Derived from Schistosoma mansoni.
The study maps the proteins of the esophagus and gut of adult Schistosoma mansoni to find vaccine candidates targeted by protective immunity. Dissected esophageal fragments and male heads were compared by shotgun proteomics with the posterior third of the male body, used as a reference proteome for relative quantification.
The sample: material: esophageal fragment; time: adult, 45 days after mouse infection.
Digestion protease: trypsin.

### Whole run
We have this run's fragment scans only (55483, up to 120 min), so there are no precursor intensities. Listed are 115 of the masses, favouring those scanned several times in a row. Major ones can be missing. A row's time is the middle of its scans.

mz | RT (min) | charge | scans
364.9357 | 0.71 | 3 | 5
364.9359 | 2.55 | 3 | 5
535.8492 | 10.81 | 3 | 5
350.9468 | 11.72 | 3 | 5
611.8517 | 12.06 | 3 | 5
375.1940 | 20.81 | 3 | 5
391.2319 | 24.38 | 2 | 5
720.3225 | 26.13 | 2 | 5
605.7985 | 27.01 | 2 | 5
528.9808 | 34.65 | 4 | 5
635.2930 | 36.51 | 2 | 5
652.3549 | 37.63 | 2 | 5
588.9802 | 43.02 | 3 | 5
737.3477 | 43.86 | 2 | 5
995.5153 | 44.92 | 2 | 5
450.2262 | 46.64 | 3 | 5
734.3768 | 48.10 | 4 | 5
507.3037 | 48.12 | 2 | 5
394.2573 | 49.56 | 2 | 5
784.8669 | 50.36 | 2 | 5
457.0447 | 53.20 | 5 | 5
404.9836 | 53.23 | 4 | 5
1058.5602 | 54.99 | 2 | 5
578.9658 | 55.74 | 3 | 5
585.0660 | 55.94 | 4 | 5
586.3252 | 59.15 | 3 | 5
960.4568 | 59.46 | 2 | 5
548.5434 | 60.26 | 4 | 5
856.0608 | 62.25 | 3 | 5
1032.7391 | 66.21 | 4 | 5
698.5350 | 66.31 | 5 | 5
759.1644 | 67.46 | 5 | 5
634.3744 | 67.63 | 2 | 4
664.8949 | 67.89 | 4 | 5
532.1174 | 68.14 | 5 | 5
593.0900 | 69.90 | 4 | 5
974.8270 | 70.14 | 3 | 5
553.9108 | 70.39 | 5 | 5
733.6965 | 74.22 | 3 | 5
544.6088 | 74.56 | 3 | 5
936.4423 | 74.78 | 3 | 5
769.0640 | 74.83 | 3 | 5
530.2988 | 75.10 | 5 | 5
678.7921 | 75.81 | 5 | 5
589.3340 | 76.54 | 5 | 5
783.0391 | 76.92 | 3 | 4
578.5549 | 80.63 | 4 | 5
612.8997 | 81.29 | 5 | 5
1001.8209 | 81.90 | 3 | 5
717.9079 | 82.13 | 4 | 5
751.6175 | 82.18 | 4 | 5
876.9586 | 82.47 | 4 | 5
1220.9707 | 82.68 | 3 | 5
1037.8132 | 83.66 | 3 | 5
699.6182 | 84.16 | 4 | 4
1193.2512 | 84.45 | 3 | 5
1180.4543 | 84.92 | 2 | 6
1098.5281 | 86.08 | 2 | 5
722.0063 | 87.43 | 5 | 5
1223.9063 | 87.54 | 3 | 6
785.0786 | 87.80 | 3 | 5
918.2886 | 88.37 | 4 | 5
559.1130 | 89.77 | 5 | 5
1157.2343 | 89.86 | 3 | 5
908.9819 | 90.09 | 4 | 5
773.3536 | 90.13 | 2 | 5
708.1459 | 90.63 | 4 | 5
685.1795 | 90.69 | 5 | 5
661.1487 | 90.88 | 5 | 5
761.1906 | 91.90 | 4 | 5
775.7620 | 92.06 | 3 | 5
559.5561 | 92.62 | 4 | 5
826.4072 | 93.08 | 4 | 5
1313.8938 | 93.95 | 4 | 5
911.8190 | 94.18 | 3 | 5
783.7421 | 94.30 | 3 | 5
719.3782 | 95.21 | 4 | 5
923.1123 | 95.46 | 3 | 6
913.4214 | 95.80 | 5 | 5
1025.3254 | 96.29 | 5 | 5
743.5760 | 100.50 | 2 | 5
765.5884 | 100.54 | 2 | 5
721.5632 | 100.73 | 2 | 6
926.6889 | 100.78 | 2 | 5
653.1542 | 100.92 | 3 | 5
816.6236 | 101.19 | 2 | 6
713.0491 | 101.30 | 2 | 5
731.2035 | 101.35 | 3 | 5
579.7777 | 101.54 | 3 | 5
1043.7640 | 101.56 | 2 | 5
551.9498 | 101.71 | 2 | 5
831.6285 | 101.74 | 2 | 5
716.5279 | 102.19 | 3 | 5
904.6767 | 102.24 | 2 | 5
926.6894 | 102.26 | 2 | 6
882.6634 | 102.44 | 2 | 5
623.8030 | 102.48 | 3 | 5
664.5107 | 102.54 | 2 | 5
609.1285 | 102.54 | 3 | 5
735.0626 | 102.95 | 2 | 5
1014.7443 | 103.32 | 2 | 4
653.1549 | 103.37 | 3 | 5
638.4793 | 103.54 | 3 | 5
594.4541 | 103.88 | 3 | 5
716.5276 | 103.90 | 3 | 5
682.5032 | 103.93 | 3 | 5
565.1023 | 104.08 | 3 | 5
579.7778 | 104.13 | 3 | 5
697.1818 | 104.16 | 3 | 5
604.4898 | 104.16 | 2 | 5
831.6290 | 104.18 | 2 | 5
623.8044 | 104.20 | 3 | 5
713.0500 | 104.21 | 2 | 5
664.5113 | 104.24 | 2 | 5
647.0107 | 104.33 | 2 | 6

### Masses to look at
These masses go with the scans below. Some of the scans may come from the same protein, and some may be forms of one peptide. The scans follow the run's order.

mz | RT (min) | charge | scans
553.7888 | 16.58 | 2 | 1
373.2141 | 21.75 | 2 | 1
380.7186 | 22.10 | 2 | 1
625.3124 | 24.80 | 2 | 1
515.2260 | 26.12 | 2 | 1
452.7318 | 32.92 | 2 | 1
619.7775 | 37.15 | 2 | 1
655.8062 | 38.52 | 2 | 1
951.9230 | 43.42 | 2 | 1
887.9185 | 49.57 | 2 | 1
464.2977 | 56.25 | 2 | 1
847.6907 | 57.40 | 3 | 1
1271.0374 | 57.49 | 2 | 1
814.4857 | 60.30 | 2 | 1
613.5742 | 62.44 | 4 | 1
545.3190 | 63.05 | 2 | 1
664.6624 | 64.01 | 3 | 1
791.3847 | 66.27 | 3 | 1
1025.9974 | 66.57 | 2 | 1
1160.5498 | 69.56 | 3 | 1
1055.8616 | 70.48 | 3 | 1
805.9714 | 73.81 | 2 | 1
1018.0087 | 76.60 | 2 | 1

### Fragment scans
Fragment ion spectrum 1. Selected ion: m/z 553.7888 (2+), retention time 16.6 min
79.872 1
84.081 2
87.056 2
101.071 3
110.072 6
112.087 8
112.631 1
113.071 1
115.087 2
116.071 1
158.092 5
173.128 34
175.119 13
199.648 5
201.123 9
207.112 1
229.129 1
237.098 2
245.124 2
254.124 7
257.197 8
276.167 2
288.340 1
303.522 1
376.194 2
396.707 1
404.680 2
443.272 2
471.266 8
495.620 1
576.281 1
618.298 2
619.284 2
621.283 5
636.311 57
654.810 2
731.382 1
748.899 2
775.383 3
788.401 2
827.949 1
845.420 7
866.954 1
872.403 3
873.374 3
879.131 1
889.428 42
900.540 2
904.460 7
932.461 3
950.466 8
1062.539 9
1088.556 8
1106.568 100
Call: TVNRPYGGSR, confident, 99%
Fragment ions: [(87.056, "N immonium"), (112.087, "R-NH3 immonium"), (158.092, "y1-NH3+"), (173.128, "a2+"), (175.119, "y1+"), (201.123, "b2+"), (245.124, "y2-NH3+"), (376.194, "y4+"), (396.707, "y7++"), (443.272, "a4+"), (471.266, "b4+"), (618.298, "y6-H2O+"), (619.284, "y6-NH3+"), (636.311, "y6+"), (731.382, "b6+"), (775.383, "y7-NH3+"), (788.401, "b7+"), (845.420, "b8+"), (889.428, "y8-NH3+"), (904.460, "a9+"), (932.461, "b9+"), (1106.568, "parent+")]

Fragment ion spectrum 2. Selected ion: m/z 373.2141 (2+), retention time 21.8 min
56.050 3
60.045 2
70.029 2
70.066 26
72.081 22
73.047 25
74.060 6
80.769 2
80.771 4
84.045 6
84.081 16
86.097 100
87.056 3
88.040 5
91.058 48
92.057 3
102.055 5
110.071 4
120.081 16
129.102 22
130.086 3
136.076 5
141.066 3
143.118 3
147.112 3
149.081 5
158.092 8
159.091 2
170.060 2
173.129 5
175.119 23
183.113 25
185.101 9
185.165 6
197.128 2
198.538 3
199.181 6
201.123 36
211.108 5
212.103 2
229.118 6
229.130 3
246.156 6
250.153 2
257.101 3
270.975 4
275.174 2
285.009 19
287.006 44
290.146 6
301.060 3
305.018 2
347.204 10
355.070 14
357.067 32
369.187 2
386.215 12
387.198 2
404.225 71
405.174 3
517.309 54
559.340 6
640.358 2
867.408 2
Call: EVLGTAR, confident, 99%
Fragment ions: [(72.081, "V immonium"), (74.060, "T immonium"), (84.045, "E-H2O immonium"), (86.097, "L/I immonium"), (102.055, "a1+"), (158.092, "y1-NH3+"), (175.119, "y1+"), (201.123, "a2+"), (211.108, "b2-H2O+"), (229.118, "b2+"), (229.130, "y2-NH3+"), (246.156, "y2+"), (250.153, "y5-H2O++"), (347.204, "y3+"), (386.215, "y4-H2O+"), (387.198, "y4-NH3+"), (404.225, "y4+"), (517.309, "y5+")]

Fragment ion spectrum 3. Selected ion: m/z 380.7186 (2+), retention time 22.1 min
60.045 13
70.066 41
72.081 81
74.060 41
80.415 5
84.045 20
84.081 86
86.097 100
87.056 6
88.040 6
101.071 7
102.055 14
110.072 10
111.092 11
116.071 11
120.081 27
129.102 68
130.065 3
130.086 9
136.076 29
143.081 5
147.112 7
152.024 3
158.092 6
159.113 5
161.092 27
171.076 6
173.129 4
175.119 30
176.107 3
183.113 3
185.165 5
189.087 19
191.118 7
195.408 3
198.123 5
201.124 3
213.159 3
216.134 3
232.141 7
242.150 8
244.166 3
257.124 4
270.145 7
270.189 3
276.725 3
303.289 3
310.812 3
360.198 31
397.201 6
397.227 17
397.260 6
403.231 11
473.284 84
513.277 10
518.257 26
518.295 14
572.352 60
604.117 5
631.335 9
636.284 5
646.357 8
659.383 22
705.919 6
Call: TSVLQGR, confident, 99%
Fragment ions: [(60.045, "S immonium"), (72.081, "V immonium"), (74.060, "a1+"), (84.045, "Q-NH3 immonium"), (86.097, "L/I immonium"), (101.071, "Q immonium"), (158.092, "y1-NH3+"), (161.092, "a2+"), (171.076, "b2-H2O+"), (175.119, "y1+"), (185.165, "int VL-CO"), (189.087, "b2+"), (213.159, "int VL"), (232.141, "y2+"), (242.150, "int LQ"), (270.145, "b3-H2O+"), (360.198, "y3+"), (473.284, "y4+"), (572.352, "y5+"), (659.383, "y6+")]

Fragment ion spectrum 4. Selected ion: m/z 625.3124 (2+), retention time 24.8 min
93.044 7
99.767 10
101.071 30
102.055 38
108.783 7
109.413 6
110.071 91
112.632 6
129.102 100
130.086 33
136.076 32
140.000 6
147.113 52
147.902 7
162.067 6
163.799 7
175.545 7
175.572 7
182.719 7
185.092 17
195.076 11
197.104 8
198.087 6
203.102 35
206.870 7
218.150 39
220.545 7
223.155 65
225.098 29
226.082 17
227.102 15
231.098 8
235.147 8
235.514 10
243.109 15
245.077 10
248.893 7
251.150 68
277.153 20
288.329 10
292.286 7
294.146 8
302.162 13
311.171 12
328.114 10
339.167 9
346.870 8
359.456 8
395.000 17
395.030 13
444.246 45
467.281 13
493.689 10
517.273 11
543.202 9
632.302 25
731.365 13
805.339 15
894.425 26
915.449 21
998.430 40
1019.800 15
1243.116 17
Call: QNIYVDNQQK, confident, 99%
Fragment ions: [(101.071, "a1+"), (129.102, "y1-H2O+"), (130.086, "y1-NH3+"), (136.076, "Y immonium"), (147.113, "y1+"), (225.098, "b2-H2O+"), (226.082, "b2-NH3+"), (243.109, "b2+"), (339.167, "b3-NH3+"), (517.273, "y4+"), (632.302, "y5+"), (731.365, "y6+"), (894.425, "y7+")]

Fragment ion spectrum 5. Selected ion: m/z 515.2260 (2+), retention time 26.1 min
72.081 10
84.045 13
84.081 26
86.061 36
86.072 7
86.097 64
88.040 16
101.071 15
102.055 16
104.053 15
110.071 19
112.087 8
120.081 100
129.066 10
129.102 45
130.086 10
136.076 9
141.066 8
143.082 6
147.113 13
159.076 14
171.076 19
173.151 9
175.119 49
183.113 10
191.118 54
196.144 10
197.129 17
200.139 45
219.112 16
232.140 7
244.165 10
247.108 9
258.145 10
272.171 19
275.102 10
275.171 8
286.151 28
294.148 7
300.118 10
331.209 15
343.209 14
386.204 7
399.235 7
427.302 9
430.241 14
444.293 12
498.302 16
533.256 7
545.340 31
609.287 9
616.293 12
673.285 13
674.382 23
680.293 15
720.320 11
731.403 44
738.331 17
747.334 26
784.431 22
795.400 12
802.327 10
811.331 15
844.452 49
Call: AFMM[+15.9949]EEQK, probable, 90%
Fragment ions: [(84.045, "E-H2O immonium"), (84.081, "K-NH3 immonium"), (101.071, "Q immonium"), (102.055, "E immonium"), (104.053, "M immonium"), (120.081, "F immonium"), (129.102, "y1-H2O+"), (130.086, "y1-NH3+"), (147.113, "y1+"), (191.118, "a2+"), (219.112, "b2+"), (258.145, "y2-NH3+"), (275.171, "y2+"), (386.204, "y3-H2O+"), (533.256, "y4+"), (616.293, "y5-CH4SO+"), (680.293, "y5+"), (747.334, "y6-CH4SO+"), (811.331, "y6+")]

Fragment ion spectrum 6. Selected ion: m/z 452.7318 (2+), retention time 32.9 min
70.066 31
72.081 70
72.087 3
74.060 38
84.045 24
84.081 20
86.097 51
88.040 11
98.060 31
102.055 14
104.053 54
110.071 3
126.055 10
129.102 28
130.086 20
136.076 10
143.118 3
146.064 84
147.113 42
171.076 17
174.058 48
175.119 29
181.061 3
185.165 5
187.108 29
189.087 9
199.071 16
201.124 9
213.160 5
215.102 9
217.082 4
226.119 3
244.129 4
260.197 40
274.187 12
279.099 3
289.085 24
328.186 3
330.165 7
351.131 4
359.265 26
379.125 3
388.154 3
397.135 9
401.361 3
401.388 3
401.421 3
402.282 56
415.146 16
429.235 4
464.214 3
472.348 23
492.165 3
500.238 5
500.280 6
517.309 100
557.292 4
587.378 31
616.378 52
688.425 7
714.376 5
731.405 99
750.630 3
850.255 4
Call: [+42.0106]-MDVDKVR, confident, 99%
Fragment ions: [(72.081, "V immonium"), (84.081, "K-NH3 immonium"), (88.040, "D immonium"), (104.053, "M immonium"), (146.064, "a1+"), (174.058, "b1+"), (175.119, "y1+"), (187.108, "int DV-CO"), (215.102, "int DV"), (244.129, "int DK"), (274.187, "y2+"), (289.085, "b2+"), (388.154, "b3+"), (402.282, "y3+"), (500.280, "y4-NH3+"), (517.309, "y4+"), (616.378, "y5+"), (714.376, "y6-NH3+"), (731.405, "y6+")]
Likely interfering peptide: ESTDIVLK/2 at m/z 452.75, with y1+ 147.113, b2+ 217.082, y2+ 260.197, y3+ 359.265, y4+ 472.348, y5+ 587.378, y6+ 688.425

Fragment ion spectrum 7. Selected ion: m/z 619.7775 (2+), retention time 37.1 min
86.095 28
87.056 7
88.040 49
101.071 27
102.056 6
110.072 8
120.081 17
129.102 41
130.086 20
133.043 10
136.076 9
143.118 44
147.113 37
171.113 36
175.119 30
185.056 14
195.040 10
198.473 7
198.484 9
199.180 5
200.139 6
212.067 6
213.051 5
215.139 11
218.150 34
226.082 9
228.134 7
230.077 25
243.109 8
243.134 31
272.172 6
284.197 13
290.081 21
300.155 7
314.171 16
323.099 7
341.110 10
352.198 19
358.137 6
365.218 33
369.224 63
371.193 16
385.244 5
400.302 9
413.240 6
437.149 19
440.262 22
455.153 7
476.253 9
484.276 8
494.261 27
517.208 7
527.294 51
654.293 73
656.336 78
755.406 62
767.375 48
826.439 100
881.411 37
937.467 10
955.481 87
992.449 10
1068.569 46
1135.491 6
Call: DNQNLC[+57.0215]EFAK, confident, 99%
Fragment ions: [(86.095, "L/I immonium"), (87.056, "N immonium"), (88.040, "a1+"), (101.071, "Q immonium"), (102.056, "E immonium"), (120.081, "F immonium"), (129.102, "y1-H2O+"), (130.086, "y1-NH3+"), (133.043, "C(cam) immonium"), (147.113, "y1+"), (200.139, "y2-H2O+"), (212.067, "b2-H2O+"), (213.051, "b2-NH3+"), (218.150, "y2+"), (230.077, "b2+"), (341.110, "b3-NH3+"), (358.137, "b3+"), (365.218, "y3+"), (437.149, "int C[+57.0215]EF"), (455.153, "b4-NH3+"), (476.253, "y4-H2O+"), (494.261, "y4+"), (517.208, "int NLC[+57.0215]E"), (654.293, "y5+"), (767.375, "y6+"), (881.411, "y7+"), (992.449, "y8-NH3+")]
Likely interfering peptide: AVIEAVESAPPR/2 at m/z 619.84, with b2+ 171.113, y1+ 175.119, y2+ 272.172, b3+ 284.197, y3+ 369.224, b4+ 413.240, y4+ 440.262, b5+ 484.276, y5+ 527.294, y6+ 656.336, y7+ 755.406, y8+ 826.439, y9+ 955.481, y10+ 1068.569

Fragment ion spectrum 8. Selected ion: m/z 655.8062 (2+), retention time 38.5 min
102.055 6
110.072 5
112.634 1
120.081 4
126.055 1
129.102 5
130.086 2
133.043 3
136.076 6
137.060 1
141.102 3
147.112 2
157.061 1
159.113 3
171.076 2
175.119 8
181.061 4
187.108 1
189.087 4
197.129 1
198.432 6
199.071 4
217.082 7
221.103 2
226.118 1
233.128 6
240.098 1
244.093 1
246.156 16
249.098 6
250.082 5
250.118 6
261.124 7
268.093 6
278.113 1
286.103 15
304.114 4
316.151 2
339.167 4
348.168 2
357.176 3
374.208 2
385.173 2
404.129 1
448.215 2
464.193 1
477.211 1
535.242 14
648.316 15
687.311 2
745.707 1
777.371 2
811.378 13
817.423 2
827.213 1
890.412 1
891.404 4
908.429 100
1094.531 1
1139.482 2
Call: ESSVPYIAC[+57.0215]ER, confident, 99%
Fragment ions: [(102.055, "a1+"), (133.043, "C(cam) immonium"), (136.076, "Y immonium"), (159.113, "int SV-CO"), (175.119, "y1+"), (187.108, "int SV"), (189.087, "a2+"), (197.129, "int VP"), (199.071, "b2-H2O+"), (217.082, "b2+"), (233.128, "int PY-CO"), (261.124, "int PY"), (286.103, "b3-H2O+"), (304.114, "b3+"), (316.151, "y5-NH3++"), (374.208, "int PYI"), (385.173, "b4-H2O+"), (464.193, "y3+"), (648.316, "y5+"), (811.378, "y6+"), (890.412, "y7-H2O+"), (891.404, "y7-NH3+"), (908.429, "y7+"), (1094.531, "y9+")]

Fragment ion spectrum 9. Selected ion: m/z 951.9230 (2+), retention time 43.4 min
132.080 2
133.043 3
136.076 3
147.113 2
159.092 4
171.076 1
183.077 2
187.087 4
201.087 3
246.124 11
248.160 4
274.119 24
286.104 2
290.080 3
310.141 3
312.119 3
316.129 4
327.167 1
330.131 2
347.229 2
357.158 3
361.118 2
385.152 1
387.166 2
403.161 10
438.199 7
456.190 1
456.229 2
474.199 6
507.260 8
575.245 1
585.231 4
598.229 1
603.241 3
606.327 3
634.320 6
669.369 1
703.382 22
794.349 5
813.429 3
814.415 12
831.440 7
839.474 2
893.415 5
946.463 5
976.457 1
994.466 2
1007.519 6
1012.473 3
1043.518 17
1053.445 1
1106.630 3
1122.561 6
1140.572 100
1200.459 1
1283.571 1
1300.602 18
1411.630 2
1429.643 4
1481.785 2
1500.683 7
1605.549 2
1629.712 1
Call: SWEAEC[+57.0215]PPDQPVC[+57.0215]VTK, confident, 99%
Fragment ions: [(133.043, "C(cam) immonium"), (147.113, "y1+"), (159.092, "W immonium"), (183.077, "int EA-H2O"), (201.087, "int EA"), (246.124, "a2+"), (248.160, "y2+"), (274.119, "b2+"), (290.080, "int EC[+57.0215]"), (310.141, "int PPD"), (312.119, "int EAE-H2O"), (316.129, "int WE"), (330.131, "int EAE"), (347.229, "y3+"), (357.158, "int PVC[+57.0215]"), (361.118, "int AEC[+57.0215]"), (385.152, "b3-H2O+"), (387.166, "int WEA"), (403.161, "b3+"), (438.199, "int PPDQ"), (456.190, "b4-H2O+"), (456.229, "int PVC[+57.0215]V"), (474.199, "b4+"), (507.260, "y4+"), (575.245, "a5+"), (585.231, "b5-H2O+"), (603.241, "b5+"), (606.327, "y5+"), (634.320, "int PPDQPV"), (703.382, "y6+"), (813.429, "y7-H2O+"), (814.415, "y7-NH3+"), (831.440, "y7+"), (946.463, "y8+"), (1043.518, "y9+"), (1122.561, "y10-H2O+"), (1140.572, "y10+"), (1200.459, "b10+"), (1283.571, "y11-NH3+"), (1300.602, "y11+"), (1411.630, "y12-H2O+"), (1429.643, "y12+"), (1500.683, "y13+"), (1629.712, "y14+")]

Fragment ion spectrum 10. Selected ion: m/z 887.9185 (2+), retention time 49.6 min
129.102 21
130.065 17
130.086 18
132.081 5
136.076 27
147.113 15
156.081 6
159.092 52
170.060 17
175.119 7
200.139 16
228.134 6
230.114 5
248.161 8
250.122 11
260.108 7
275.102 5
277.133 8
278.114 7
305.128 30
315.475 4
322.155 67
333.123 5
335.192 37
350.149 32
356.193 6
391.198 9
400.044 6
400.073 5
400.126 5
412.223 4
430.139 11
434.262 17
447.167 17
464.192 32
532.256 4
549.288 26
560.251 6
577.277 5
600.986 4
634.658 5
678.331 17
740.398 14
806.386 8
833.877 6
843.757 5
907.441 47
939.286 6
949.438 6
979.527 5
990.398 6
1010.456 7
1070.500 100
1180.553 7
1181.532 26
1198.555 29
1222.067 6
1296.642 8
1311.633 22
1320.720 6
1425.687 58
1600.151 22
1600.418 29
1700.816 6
Call: WYNLQYTQEDVSTK, confident, 99%
Fragment ions: [(129.102, "y1-H2O+"), (130.086, "y1-NH3+"), (136.076, "Y immonium"), (147.113, "y1+"), (159.092, "W immonium"), (200.139, "int NL-CO"), (228.134, "int NL"), (230.114, "int TQ"), (248.161, "y2+"), (278.114, "int YN"), (322.155, "a2+"), (335.192, "y3+"), (350.149, "b2+"), (356.193, "int NLQ"), (391.198, "int YNL"), (434.262, "y4+"), (447.167, "b3-NH3+"), (464.192, "b3+"), (532.256, "y5-NH3+"), (549.288, "y5+"), (560.251, "b4-NH3+"), (577.277, "b4+"), (678.331, "y6+"), (806.386, "y7+"), (907.441, "y8+"), (1070.500, "y9+"), (1180.553, "y10-H2O+"), (1181.532, "y10-NH3+"), (1198.555, "y10+"), (1311.633, "y11+"), (1425.687, "y12+")]

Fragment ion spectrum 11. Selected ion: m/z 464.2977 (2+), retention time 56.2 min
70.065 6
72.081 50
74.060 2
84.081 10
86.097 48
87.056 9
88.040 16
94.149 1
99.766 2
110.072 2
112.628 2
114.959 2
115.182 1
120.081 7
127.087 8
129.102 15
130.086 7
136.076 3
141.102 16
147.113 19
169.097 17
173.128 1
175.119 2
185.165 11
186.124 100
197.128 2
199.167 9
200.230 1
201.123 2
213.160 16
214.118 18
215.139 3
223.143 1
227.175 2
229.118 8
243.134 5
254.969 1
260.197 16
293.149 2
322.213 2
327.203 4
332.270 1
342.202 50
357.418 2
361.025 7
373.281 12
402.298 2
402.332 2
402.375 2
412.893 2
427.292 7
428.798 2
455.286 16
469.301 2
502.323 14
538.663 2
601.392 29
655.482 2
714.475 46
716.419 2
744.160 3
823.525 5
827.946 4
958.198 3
Call: NVLVEILK, confident, 99%
Fragment ions: [(72.081, "V immonium"), (84.081, "K-NH3 immonium"), (86.097, "L/I immonium"), (87.056, "a1+"), (129.102, "y1-H2O+"), (130.086, "y1-NH3+"), (147.113, "y1+"), (185.165, "int VL-CO"), (186.124, "a2+"), (201.123, "int VE-CO"), (213.160, "int VL"), (214.118, "b2+"), (215.139, "int EI-CO"), (227.175, "int IL"), (229.118, "int VE"), (243.134, "int EI"), (260.197, "y2+"), (327.203, "b3+"), (342.202, "int LVE"), (373.281, "y3+"), (455.286, "int LVEI"), (502.323, "y4+"), (601.392, "y5+"), (714.475, "y6+")]

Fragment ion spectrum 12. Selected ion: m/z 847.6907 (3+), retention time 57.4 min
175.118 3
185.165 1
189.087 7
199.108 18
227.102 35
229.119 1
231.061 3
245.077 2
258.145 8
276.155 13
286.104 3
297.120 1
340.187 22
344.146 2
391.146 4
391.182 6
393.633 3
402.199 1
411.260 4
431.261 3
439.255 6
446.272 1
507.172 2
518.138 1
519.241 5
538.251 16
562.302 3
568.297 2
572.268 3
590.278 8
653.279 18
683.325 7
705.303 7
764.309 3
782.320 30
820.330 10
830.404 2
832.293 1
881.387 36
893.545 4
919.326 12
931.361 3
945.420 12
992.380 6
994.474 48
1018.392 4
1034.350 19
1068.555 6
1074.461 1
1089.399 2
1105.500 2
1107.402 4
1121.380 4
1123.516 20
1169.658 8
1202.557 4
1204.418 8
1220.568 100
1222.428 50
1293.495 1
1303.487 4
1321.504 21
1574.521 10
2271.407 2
Call: TSDSKADDGDDDVPELVEDFDEK, confident, 99%
Fragment ions: [(189.087, "b2+"), (199.108, "int PE-CO"), (227.102, "int PE"), (229.119, "int VE"), (231.061, "int DD"), (245.077, "int ED"), (258.145, "y2-H2O+"), (276.155, "y2+"), (286.104, "b3-H2O+"), (340.187, "int PEL"), (344.146, "int VED"), (391.146, "b4+"), (391.182, "y3+"), (402.199, "int DSKA"), (439.255, "int VPEL"), (507.172, "int EDFD"), (519.241, "b5+"), (538.251, "y4+"), (568.297, "int PELVE"), (572.268, "b6-H2O+"), (590.278, "b6+"), (653.279, "y5+"), (683.325, "int PELVED"), (705.303, "b7+"), (764.309, "y6-H2O+"), (782.320, "y6+"), (820.330, "b8+"), (881.387, "y7+"), (992.380, "b10+"), (994.474, "y8+"), (1089.399, "b11-H2O+"), (1105.500, "y9-H2O+"), (1107.402, "b11+"), (1123.516, "y9+"), (1202.557, "y10-H2O+"), (1204.418, "b12-H2O+"), (1220.568, "y10+"), (1222.428, "b12+"), (1303.487, "b13-H2O+"), (1321.504, "b13+")]

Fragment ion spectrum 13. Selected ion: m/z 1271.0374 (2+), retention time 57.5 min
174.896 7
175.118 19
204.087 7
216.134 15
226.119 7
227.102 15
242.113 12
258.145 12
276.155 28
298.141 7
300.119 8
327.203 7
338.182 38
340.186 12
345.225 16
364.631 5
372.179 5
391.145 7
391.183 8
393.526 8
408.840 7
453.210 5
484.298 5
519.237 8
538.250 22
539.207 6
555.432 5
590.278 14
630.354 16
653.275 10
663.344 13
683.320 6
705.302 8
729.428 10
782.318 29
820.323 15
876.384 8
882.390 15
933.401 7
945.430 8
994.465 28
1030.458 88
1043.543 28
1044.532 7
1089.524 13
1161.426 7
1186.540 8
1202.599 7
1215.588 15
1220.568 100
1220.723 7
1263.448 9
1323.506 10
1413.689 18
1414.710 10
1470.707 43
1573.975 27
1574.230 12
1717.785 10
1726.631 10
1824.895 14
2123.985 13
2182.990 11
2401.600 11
The same neutral mass as scan 12, in a different charge state and at about the same time. Shared peaks include scan 12's b8+, y2+, y3+, y4+, y5+, y6+, y8+ and y10+.
Call: TSDSKADDGDDDVPELVEDFDEK, confident, 99%
Fragment ions: [(258.145, "y2-H2O+"), (276.155, "y2+"), (340.186, "int PEL"), (391.145, "b4+"), (391.183, "y3+"), (519.237, "b5+"), (538.250, "y4+"), (590.278, "b6+"), (653.275, "y5+"), (683.320, "int PELVED"), (705.302, "b7+"), (782.318, "y6+"), (820.323, "b8+"), (994.465, "y8+"), (1220.568, "y10+")]

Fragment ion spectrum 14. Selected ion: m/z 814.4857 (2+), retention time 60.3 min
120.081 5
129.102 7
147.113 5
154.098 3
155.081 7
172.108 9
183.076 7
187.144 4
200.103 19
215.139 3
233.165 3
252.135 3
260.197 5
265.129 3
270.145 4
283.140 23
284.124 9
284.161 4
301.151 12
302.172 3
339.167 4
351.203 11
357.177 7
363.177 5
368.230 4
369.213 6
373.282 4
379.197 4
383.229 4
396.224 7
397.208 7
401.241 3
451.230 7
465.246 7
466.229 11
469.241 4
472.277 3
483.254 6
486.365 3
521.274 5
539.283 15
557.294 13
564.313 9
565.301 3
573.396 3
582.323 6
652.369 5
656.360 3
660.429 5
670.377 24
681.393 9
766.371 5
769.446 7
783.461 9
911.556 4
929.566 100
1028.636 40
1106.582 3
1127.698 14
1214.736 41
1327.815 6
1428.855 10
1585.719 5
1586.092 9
Call: QATISVVPTASSLIIK, confident, 99%
Fragment ions: [(129.102, "y1-H2O+"), (147.113, "y1+"), (172.108, "a2+"), (183.076, "b2-NH3+"), (187.144, "int TI-CO"), (200.103, "b2+"), (215.139, "int TI"), (252.135, "int PTA-H2O"), (260.197, "y2+"), (270.145, "int PTA"), (283.140, "b3-H2O+"), (284.124, "b3-NH3+"), (284.161, "int TIS-H2O"), (301.151, "b3+"), (302.172, "int TIS"), (357.177, "int PTAS"), (369.213, "int VPTA"), (373.282, "y3+"), (383.229, "int SVVP"), (396.224, "b4-H2O+"), (397.208, "b4-NH3+"), (401.241, "int TISV"), (483.254, "b5-H2O+"), (486.365, "y4+"), (557.294, "int PTASSL"), (573.396, "y5+"), (582.323, "b6-H2O+"), (660.429, "y6+"), (681.393, "b7-H2O+"), (911.556, "y9-H2O+"), (929.566, "y9+"), (1028.636, "y10+"), (1127.698, "y11+"), (1214.736, "y12+"), (1327.815, "y13+"), (1428.855, "y14+")]

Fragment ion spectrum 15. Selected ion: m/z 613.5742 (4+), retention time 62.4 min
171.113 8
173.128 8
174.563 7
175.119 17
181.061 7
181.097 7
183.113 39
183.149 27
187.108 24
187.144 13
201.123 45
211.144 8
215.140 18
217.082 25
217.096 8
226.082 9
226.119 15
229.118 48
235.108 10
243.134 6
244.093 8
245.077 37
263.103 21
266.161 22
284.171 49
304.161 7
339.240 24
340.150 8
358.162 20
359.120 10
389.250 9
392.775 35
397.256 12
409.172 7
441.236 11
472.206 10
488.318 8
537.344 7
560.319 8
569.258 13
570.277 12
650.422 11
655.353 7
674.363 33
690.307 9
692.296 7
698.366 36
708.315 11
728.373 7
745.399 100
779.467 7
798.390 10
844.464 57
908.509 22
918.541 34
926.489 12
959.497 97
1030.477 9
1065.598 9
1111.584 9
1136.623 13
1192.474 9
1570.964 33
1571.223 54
Call: LDENPLKPTLEEIDVANYLHK, confident, 99%
Fragment ions: [(201.123, "a2+"), (229.118, "b2+"), (266.161, "y2-H2O+"), (284.171, "y2+"), (339.240, "int PLK"), (340.150, "b3-H2O+"), (358.162, "b3+"), (359.120, "int DEN"), (397.256, "y3+"), (441.236, "int PTLE"), (472.206, "b4+"), (537.344, "int PLKPT"), (560.319, "y4+"), (569.258, "b5+"), (570.277, "int PTLEE"), (650.422, "int PLKPTL"), (674.363, "y5+"), (728.373, "y6-NH3+"), (745.399, "y6+"), (844.464, "y7+"), (959.497, "y8+")]

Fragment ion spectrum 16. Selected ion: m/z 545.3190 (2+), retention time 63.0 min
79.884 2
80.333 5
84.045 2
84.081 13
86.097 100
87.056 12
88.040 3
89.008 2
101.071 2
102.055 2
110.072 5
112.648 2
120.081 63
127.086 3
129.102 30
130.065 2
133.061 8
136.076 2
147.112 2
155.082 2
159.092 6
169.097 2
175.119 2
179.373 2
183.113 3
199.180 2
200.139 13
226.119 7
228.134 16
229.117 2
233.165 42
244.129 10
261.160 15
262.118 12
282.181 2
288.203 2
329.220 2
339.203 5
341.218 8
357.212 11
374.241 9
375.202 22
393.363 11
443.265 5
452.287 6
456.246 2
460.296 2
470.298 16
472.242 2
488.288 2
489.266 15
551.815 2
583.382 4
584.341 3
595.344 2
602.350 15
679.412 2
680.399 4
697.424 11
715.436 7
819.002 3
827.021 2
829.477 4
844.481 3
Call: LFNLIDKLN, confident, 99%
Fragment ions: [(84.081, "K-NH3 immonium"), (86.097, "L/I immonium"), (87.056, "N immonium"), (88.040, "D immonium"), (120.081, "F immonium"), (133.061, "y1+"), (228.134, "y2-H2O+"), (229.117, "y2-NH3+"), (233.165, "a2+"), (244.129, "int DK"), (261.160, "b2+"), (262.118, "int FN"), (341.218, "int NLI"), (357.212, "y3-NH3+"), (374.241, "y3+"), (375.202, "b3+"), (456.246, "int NLID"), (470.298, "int LIDK"), (472.242, "y4-NH3+"), (488.288, "b4+"), (489.266, "y4+"), (584.341, "b5-NH3+"), (602.350, "y5+"), (697.424, "y6-H2O+"), (715.436, "y6+"), (829.477, "y7+")]

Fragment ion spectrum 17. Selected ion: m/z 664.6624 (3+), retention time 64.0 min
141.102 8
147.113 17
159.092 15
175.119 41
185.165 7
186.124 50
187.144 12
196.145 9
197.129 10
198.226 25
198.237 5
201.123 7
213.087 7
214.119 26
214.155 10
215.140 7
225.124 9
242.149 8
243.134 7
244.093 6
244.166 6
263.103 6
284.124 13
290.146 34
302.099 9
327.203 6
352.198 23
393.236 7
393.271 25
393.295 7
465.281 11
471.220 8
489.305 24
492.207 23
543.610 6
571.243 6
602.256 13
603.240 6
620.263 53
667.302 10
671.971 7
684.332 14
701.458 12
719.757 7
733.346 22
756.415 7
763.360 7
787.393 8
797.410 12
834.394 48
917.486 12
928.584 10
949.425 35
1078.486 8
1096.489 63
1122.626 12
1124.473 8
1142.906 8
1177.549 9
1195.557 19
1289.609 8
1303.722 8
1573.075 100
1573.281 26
Call: NVLNDQIVFDTIQSDDR, confident, 99%
Fragment ions: [(175.119, "y1+"), (186.124, "a2+"), (187.144, "int TI-CO"), (197.129, "int TI-H2O"), (214.119, "b2+"), (214.155, "int QI-CO"), (215.140, "int TI"), (242.149, "int QI"), (244.093, "int DQ"), (263.103, "int FD"), (290.146, "y2+"), (327.203, "b3+"), (471.220, "int LNDQ"), (492.207, "y4+"), (602.256, "y5-H2O+"), (603.240, "y5-NH3+"), (620.263, "y5+"), (667.302, "b6-NH3+"), (684.332, "b6+"), (733.346, "y6+"), (797.410, "b7+"), (834.394, "y7+"), (949.425, "y8+"), (1078.486, "y9-H2O+"), (1096.489, "y9+"), (1177.549, "y10-H2O+"), (1195.557, "y10+")]

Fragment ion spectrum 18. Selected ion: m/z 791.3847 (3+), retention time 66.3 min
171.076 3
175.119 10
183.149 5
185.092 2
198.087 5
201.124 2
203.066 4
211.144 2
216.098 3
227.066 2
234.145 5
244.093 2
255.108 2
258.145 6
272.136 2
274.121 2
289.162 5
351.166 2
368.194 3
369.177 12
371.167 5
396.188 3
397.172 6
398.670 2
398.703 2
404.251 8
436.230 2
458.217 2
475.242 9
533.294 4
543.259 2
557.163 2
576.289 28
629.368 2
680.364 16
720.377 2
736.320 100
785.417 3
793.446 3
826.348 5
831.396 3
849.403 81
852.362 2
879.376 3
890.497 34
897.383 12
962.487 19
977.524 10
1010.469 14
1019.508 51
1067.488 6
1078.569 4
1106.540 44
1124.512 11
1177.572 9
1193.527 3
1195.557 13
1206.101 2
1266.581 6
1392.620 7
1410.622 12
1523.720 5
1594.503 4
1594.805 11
Call: SDSWVNHALGGAASGLIC[+57.0215]TWNR, probable, 90%
Fragment ions: [(175.119, "y1+"), (198.087, "int ASG-H2O"), (203.066, "b2+"), (216.098, "int ASG"), (258.145, "int SGL"), (272.136, "y2-NH3+"), (274.121, "int SW"), (289.162, "y2+"), (436.230, "int NHAL"), (458.217, "y3-NH3+"), (475.242, "y3+"), (576.289, "y4+"), (736.320, "y5+"), (826.348, "b7+"), (831.396, "y6-H2O+"), (849.403, "y6+"), (879.376, "b8-H2O+"), (897.383, "b8+"), (962.487, "y7+"), (1010.469, "b9+"), (1019.508, "y8+"), (1067.488, "b10+"), (1106.540, "y9+"), (1124.512, "b11+"), (1177.572, "y10+"), (1195.557, "b12+"), (1266.581, "b13+"), (1392.620, "b15-H2O+"), (1523.720, "b16+")]

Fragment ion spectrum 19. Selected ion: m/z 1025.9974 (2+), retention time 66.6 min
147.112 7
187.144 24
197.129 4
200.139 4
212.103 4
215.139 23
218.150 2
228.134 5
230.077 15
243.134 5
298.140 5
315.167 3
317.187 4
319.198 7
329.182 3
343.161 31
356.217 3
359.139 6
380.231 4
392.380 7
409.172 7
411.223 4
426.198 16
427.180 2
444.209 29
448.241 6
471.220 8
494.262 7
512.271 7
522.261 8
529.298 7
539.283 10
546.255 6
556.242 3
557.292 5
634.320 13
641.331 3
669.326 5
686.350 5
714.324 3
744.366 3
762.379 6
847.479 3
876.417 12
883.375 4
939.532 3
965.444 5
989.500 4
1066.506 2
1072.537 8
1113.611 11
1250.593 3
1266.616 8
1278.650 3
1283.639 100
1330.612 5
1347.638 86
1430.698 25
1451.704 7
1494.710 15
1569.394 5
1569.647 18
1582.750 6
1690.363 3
Call: TLNDLFPNM[+15.9949]LNQWETAK, confident, 99%
Fragment ions: [(147.112, "y1+"), (187.144, "a2+"), (197.129, "b2-H2O+"), (200.139, "y2-H2O+"), (212.103, "int PN"), (215.139, "b2+"), (218.150, "y2+"), (228.134, "int LN"), (230.077, "int ND"), (319.198, "y3+"), (329.182, "b3+"), (343.161, "int LND"), (359.139, "int PNM[+15.9949]"), (426.198, "b4-H2O+"), (427.180, "b4-NH3+"), (444.209, "b4+"), (448.241, "y4+"), (529.298, "a5+"), (539.283, "b5-H2O+"), (557.292, "b5+"), (634.320, "y5+"), (686.350, "b6-H2O+"), (714.324, "int PNM[+15.9949]LNQ"), (744.366, "y6-H2O+"), (762.379, "y6+"), (876.417, "y7+"), (989.500, "y8+"), (1072.537, "y9-CH4SO+"), (1250.593, "y10+"), (1283.639, "y11-CH4SO+"), (1330.612, "y11-NH3+"), (1347.638, "y11+"), (1430.698, "y12-CH4SO+"), (1494.710, "y12+")]

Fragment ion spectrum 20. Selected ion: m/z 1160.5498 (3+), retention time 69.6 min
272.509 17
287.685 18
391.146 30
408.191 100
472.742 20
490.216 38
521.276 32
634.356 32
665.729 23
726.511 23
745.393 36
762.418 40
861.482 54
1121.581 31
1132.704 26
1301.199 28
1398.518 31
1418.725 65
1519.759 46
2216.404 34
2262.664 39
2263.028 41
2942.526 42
Call: STSDVSTIDFATSSSNTSTATGSDANIVQLLC[+57.0215]TK, probable, 90%
Fragment ions: [(391.146, "b4+"), (408.191, "y3+"), (490.216, "b5+"), (521.276, "y4+"), (634.356, "y5+"), (745.393, "y6-NH3+"), (762.418, "y6+"), (861.482, "y7+"), (1418.725, "y13+"), (1519.759, "y14+")]

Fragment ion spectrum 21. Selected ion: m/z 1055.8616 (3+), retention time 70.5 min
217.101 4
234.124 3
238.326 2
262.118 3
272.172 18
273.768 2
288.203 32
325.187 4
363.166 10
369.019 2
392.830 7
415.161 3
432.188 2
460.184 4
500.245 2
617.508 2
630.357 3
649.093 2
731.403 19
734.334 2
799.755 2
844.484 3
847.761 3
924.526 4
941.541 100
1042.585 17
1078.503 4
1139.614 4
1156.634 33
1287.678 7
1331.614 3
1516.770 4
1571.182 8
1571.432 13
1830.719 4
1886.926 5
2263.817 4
Call: TNFNPNLNSYLKDEDLMNTPITLNDLR, probable, 90%
Fragment ions: [(234.124, "int NF-CO"), (262.118, "int NF"), (288.203, "y2+"), (325.187, "int PNL"), (363.166, "b3+"), (460.184, "b4-NH3+"), (500.245, "y4-NH3+"), (630.357, "y5+"), (731.403, "y6+"), (844.484, "y7+"), (924.526, "y8-NH3+"), (941.541, "y8+"), (1042.585, "y9+"), (1139.614, "y10-NH3+"), (1156.634, "y10+"), (1287.678, "y11+")]

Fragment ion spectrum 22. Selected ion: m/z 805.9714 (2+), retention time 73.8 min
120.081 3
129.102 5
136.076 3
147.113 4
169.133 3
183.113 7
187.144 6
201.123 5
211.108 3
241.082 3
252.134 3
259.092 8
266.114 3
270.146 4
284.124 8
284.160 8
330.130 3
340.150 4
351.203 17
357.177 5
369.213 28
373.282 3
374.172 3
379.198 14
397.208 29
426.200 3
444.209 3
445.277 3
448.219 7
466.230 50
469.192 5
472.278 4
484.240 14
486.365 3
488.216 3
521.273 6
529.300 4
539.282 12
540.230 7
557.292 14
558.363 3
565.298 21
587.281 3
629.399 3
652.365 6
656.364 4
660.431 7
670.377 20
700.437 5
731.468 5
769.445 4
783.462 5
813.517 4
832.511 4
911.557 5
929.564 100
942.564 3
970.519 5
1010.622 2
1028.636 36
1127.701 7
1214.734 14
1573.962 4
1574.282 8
Relative to scan 14, the neutral mass is about 17.03 Da lighter. Shared peaks include that scan's y1+, y3+, y4+, y6+, y9+, y10+, y11+ and y12+. Moved by the same mass: scan 14's b3+ to 284.124.
Call: [-17.0265]-QATISVVPTASSLIIK, confident, 99%
Fragment ions: [(129.102, "y1-H2O+"), (147.113, "y1+"), (183.113, "int IS-H2O"), (201.123, "int IS"), (252.134, "int PTA-H2O"), (266.114, "b3-H2O+"), (270.146, "int PTA"), (284.124, "b3+"), (357.177, "int PTAS"), (369.213, "a4+"), (373.282, "y3+"), (379.198, "b4-H2O+"), (397.208, "b4+"), (444.209, "int PTASS"), (466.230, "b5-H2O+"), (484.240, "b5+"), (486.365, "y4+"), (557.292, "int PTASSL"), (565.298, "b6-H2O+"), (660.431, "y6+"), (731.468, "y7+"), (832.511, "y8+"), (911.557, "y9-H2O+"), (929.564, "y9+"), (1010.622, "y10-H2O+"), (1028.636, "y10+"), (1127.701, "y11+"), (1214.734, "y12+")]

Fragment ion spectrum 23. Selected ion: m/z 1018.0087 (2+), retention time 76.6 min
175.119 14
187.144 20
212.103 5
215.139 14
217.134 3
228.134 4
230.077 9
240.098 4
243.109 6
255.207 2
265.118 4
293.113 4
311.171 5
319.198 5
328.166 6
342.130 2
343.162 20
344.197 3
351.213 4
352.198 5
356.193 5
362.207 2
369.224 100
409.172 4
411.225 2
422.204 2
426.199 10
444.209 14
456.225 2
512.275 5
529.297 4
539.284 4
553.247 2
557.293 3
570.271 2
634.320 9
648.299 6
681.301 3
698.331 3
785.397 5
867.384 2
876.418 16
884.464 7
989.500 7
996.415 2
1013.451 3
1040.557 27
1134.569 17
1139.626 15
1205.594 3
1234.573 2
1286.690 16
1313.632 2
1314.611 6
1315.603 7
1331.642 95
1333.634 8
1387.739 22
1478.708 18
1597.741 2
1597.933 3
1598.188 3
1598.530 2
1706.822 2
Against scan 19, the neutral mass is about 15.98 Da lighter. The peaks in common include that scan's b2+, b4+, b5+, y3+, y5+, y7+ and y8+. Shifted by that mass: that scan's y11+ to 1331.642, y12+ to 1478.708.
Call: TLNDLFPNMLNQWETAK, probable, 90%
Fragment ions: [(187.144, "a2+"), (215.139, "b2+"), (311.171, "b3-H2O+"), (319.198, "y3+"), (343.162, "int LND"), (356.193, "int LNQ"), (426.199, "b4-H2O+"), (444.209, "b4+"), (456.225, "int PNML"), (529.297, "a5+"), (539.284, "b5-H2O+"), (557.293, "b5+"), (570.271, "int PNMLN"), (634.320, "y5+"), (698.331, "int PNMLNQ"), (876.418, "y7+"), (989.500, "y8+"), (1313.632, "y11-H2O+"), (1314.611, "y11-NH3+"), (1315.603, "y11-NH3+ 13C"), (1331.642, "y11+"), (1478.708, "y12+"), (1706.822, "y14+")]
Likely interfering peptide: YEQNLTFVGVVGMLDPPR/2 at m/z 1018.02, with y1+ 175.119, b2+ 293.113, y3+ 369.224, b5+ 648.299, y7+ 785.397, y8+ 884.464, y10+ 1040.557, y11+ 1139.626, y12+ 1286.690, y13+ 1387.739

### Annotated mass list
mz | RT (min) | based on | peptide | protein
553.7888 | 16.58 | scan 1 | TVNRPYGGSR | Large ribosomal subunit protein eL34 (A0A3Q0KVH7)
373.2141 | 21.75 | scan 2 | EVLGTAR | Large ribosomal subunit protein uL11 (G4V9G5)
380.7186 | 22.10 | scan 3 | TSVLQGR | XPG_I_2 domain-containing protein (A0A3Q0KCM9)
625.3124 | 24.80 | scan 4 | QNIYVDNQQK | Putative kunitz-type protease inhibitor (A0A3Q0KFV5)
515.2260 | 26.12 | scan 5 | AFMM[+15.9949]EEQK | Large ribosomal subunit protein eL34 (A0A3Q0KVH7)
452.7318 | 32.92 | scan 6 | [+42.0106]-MDVDKVR | Transcription factor BTF3 (G4VLL3)
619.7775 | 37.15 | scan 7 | DNQNLC[+57.0215]EFAK | Putative kunitz-type protease inhibitor (A0A3Q0KFV5)
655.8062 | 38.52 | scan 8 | ESSVPYIAC[+57.0215]ER | XPG_I_2 domain-containing protein (A0A3Q0KCM9)
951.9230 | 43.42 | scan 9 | SWEAEC[+57.0215]PPDQPVC[+57.0215]VTK | Putative kunitz-type protease inhibitor (A0A3Q0KFV5)
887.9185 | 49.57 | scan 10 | WYNLQYTQEDVSTK | Nardilysin (M16 family) (A0A3Q0KQL3)
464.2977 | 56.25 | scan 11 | NVLVEILK | XPG_I_2 domain-containing protein (A0A3Q0KCM9)
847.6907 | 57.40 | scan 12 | TSDSKADDGDDDVPELVEDFDEK | Transcription factor BTF3 (G4VLL3)
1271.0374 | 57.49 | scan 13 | TSDSKADDGDDDVPELVEDFDEK | Transcription factor BTF3 (G4VLL3)
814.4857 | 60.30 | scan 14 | QATISVVPTASSLIIK | Large ribosomal subunit protein uL11 (G4V9G5)
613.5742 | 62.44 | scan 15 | LDENPLKPTLEEIDVANYLHK | Translocation protein SEC62 (G4VMU1)
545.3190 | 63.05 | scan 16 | LFNLIDKLN | XPG_I_2 domain-containing protein (A0A3Q0KCM9)
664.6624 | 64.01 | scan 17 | NVLNDQIVFDTIQSDDR | Basigin (A0A5K4F2R6)
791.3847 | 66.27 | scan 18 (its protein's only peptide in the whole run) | SDSWVNHALGGAASGLIC[+57.0215]TWNR | Rhomboid domain-containing protein (A0A3Q0KRJ0) (rests on one peptide)
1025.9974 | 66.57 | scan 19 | TLNDLFPNM[+15.9949]LNQWETAK | Transcription factor BTF3 (G4VLL3)
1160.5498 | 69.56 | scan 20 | STSDVSTIDFATSSSNTSTATGSDANIVQLLC[+57.0215]TK | Translocation protein SEC62 (G4VMU1)
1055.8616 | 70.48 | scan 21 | TNFNPNLNSYLKDEDLMNTPITLNDLR | Nardilysin (M16 family) (A0A3Q0KQL3)
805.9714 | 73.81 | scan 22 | [-17.0265]-QATISVVPTASSLIIK | Large ribosomal subunit protein uL11 (G4V9G5)
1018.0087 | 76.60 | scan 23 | TLNDLFPNMLNQWETAK | Transcription factor BTF3 (G4VLL3)

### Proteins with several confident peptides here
- Scans 1 and 5: 2 peptides of Large ribosomal subunit protein eL34 (A0A3Q0KVH7). These scans cover residues 70-79 and 91-98 of its 139 residues.
- Scans 2, 14 and 22: 2 peptides of Large ribosomal subunit protein uL11 (G4V9G5). These scans cover residues 68-83 and 131-137 of its 165 residues.
- Scans 3, 8, 11 and 16: 4 peptides of XPG_I_2 domain-containing protein (A0A3Q0KCM9). These scans cover residues 127-145, 259-265 and 714-722 of its 722 residues.
- Scans 4, 7 and 9: 3 peptides of Putative kunitz-type protease inhibitor (A0A3Q0KFV5). These scans cover residues 237-246, 329-338 and 364-379 of its 451 residues.
- Scans 6, 12, 13, 19 and 23: 3 peptides of Transcription factor BTF3 (G4VLL3). These scans cover residues 1-7, 101-117 and 129-151 of its 155 residues.
- Scans 10 and 21: 2 peptides of Nardilysin (M16 family) (A0A3Q0KQL3). These scans cover residues 498-511 and 989-1015 of its 1039 residues.
- Scans 15 and 20: 2 peptides of Translocation protein SEC62 (G4VMU1). These scans cover residues 15-35 and 318-351 of its 374 residues.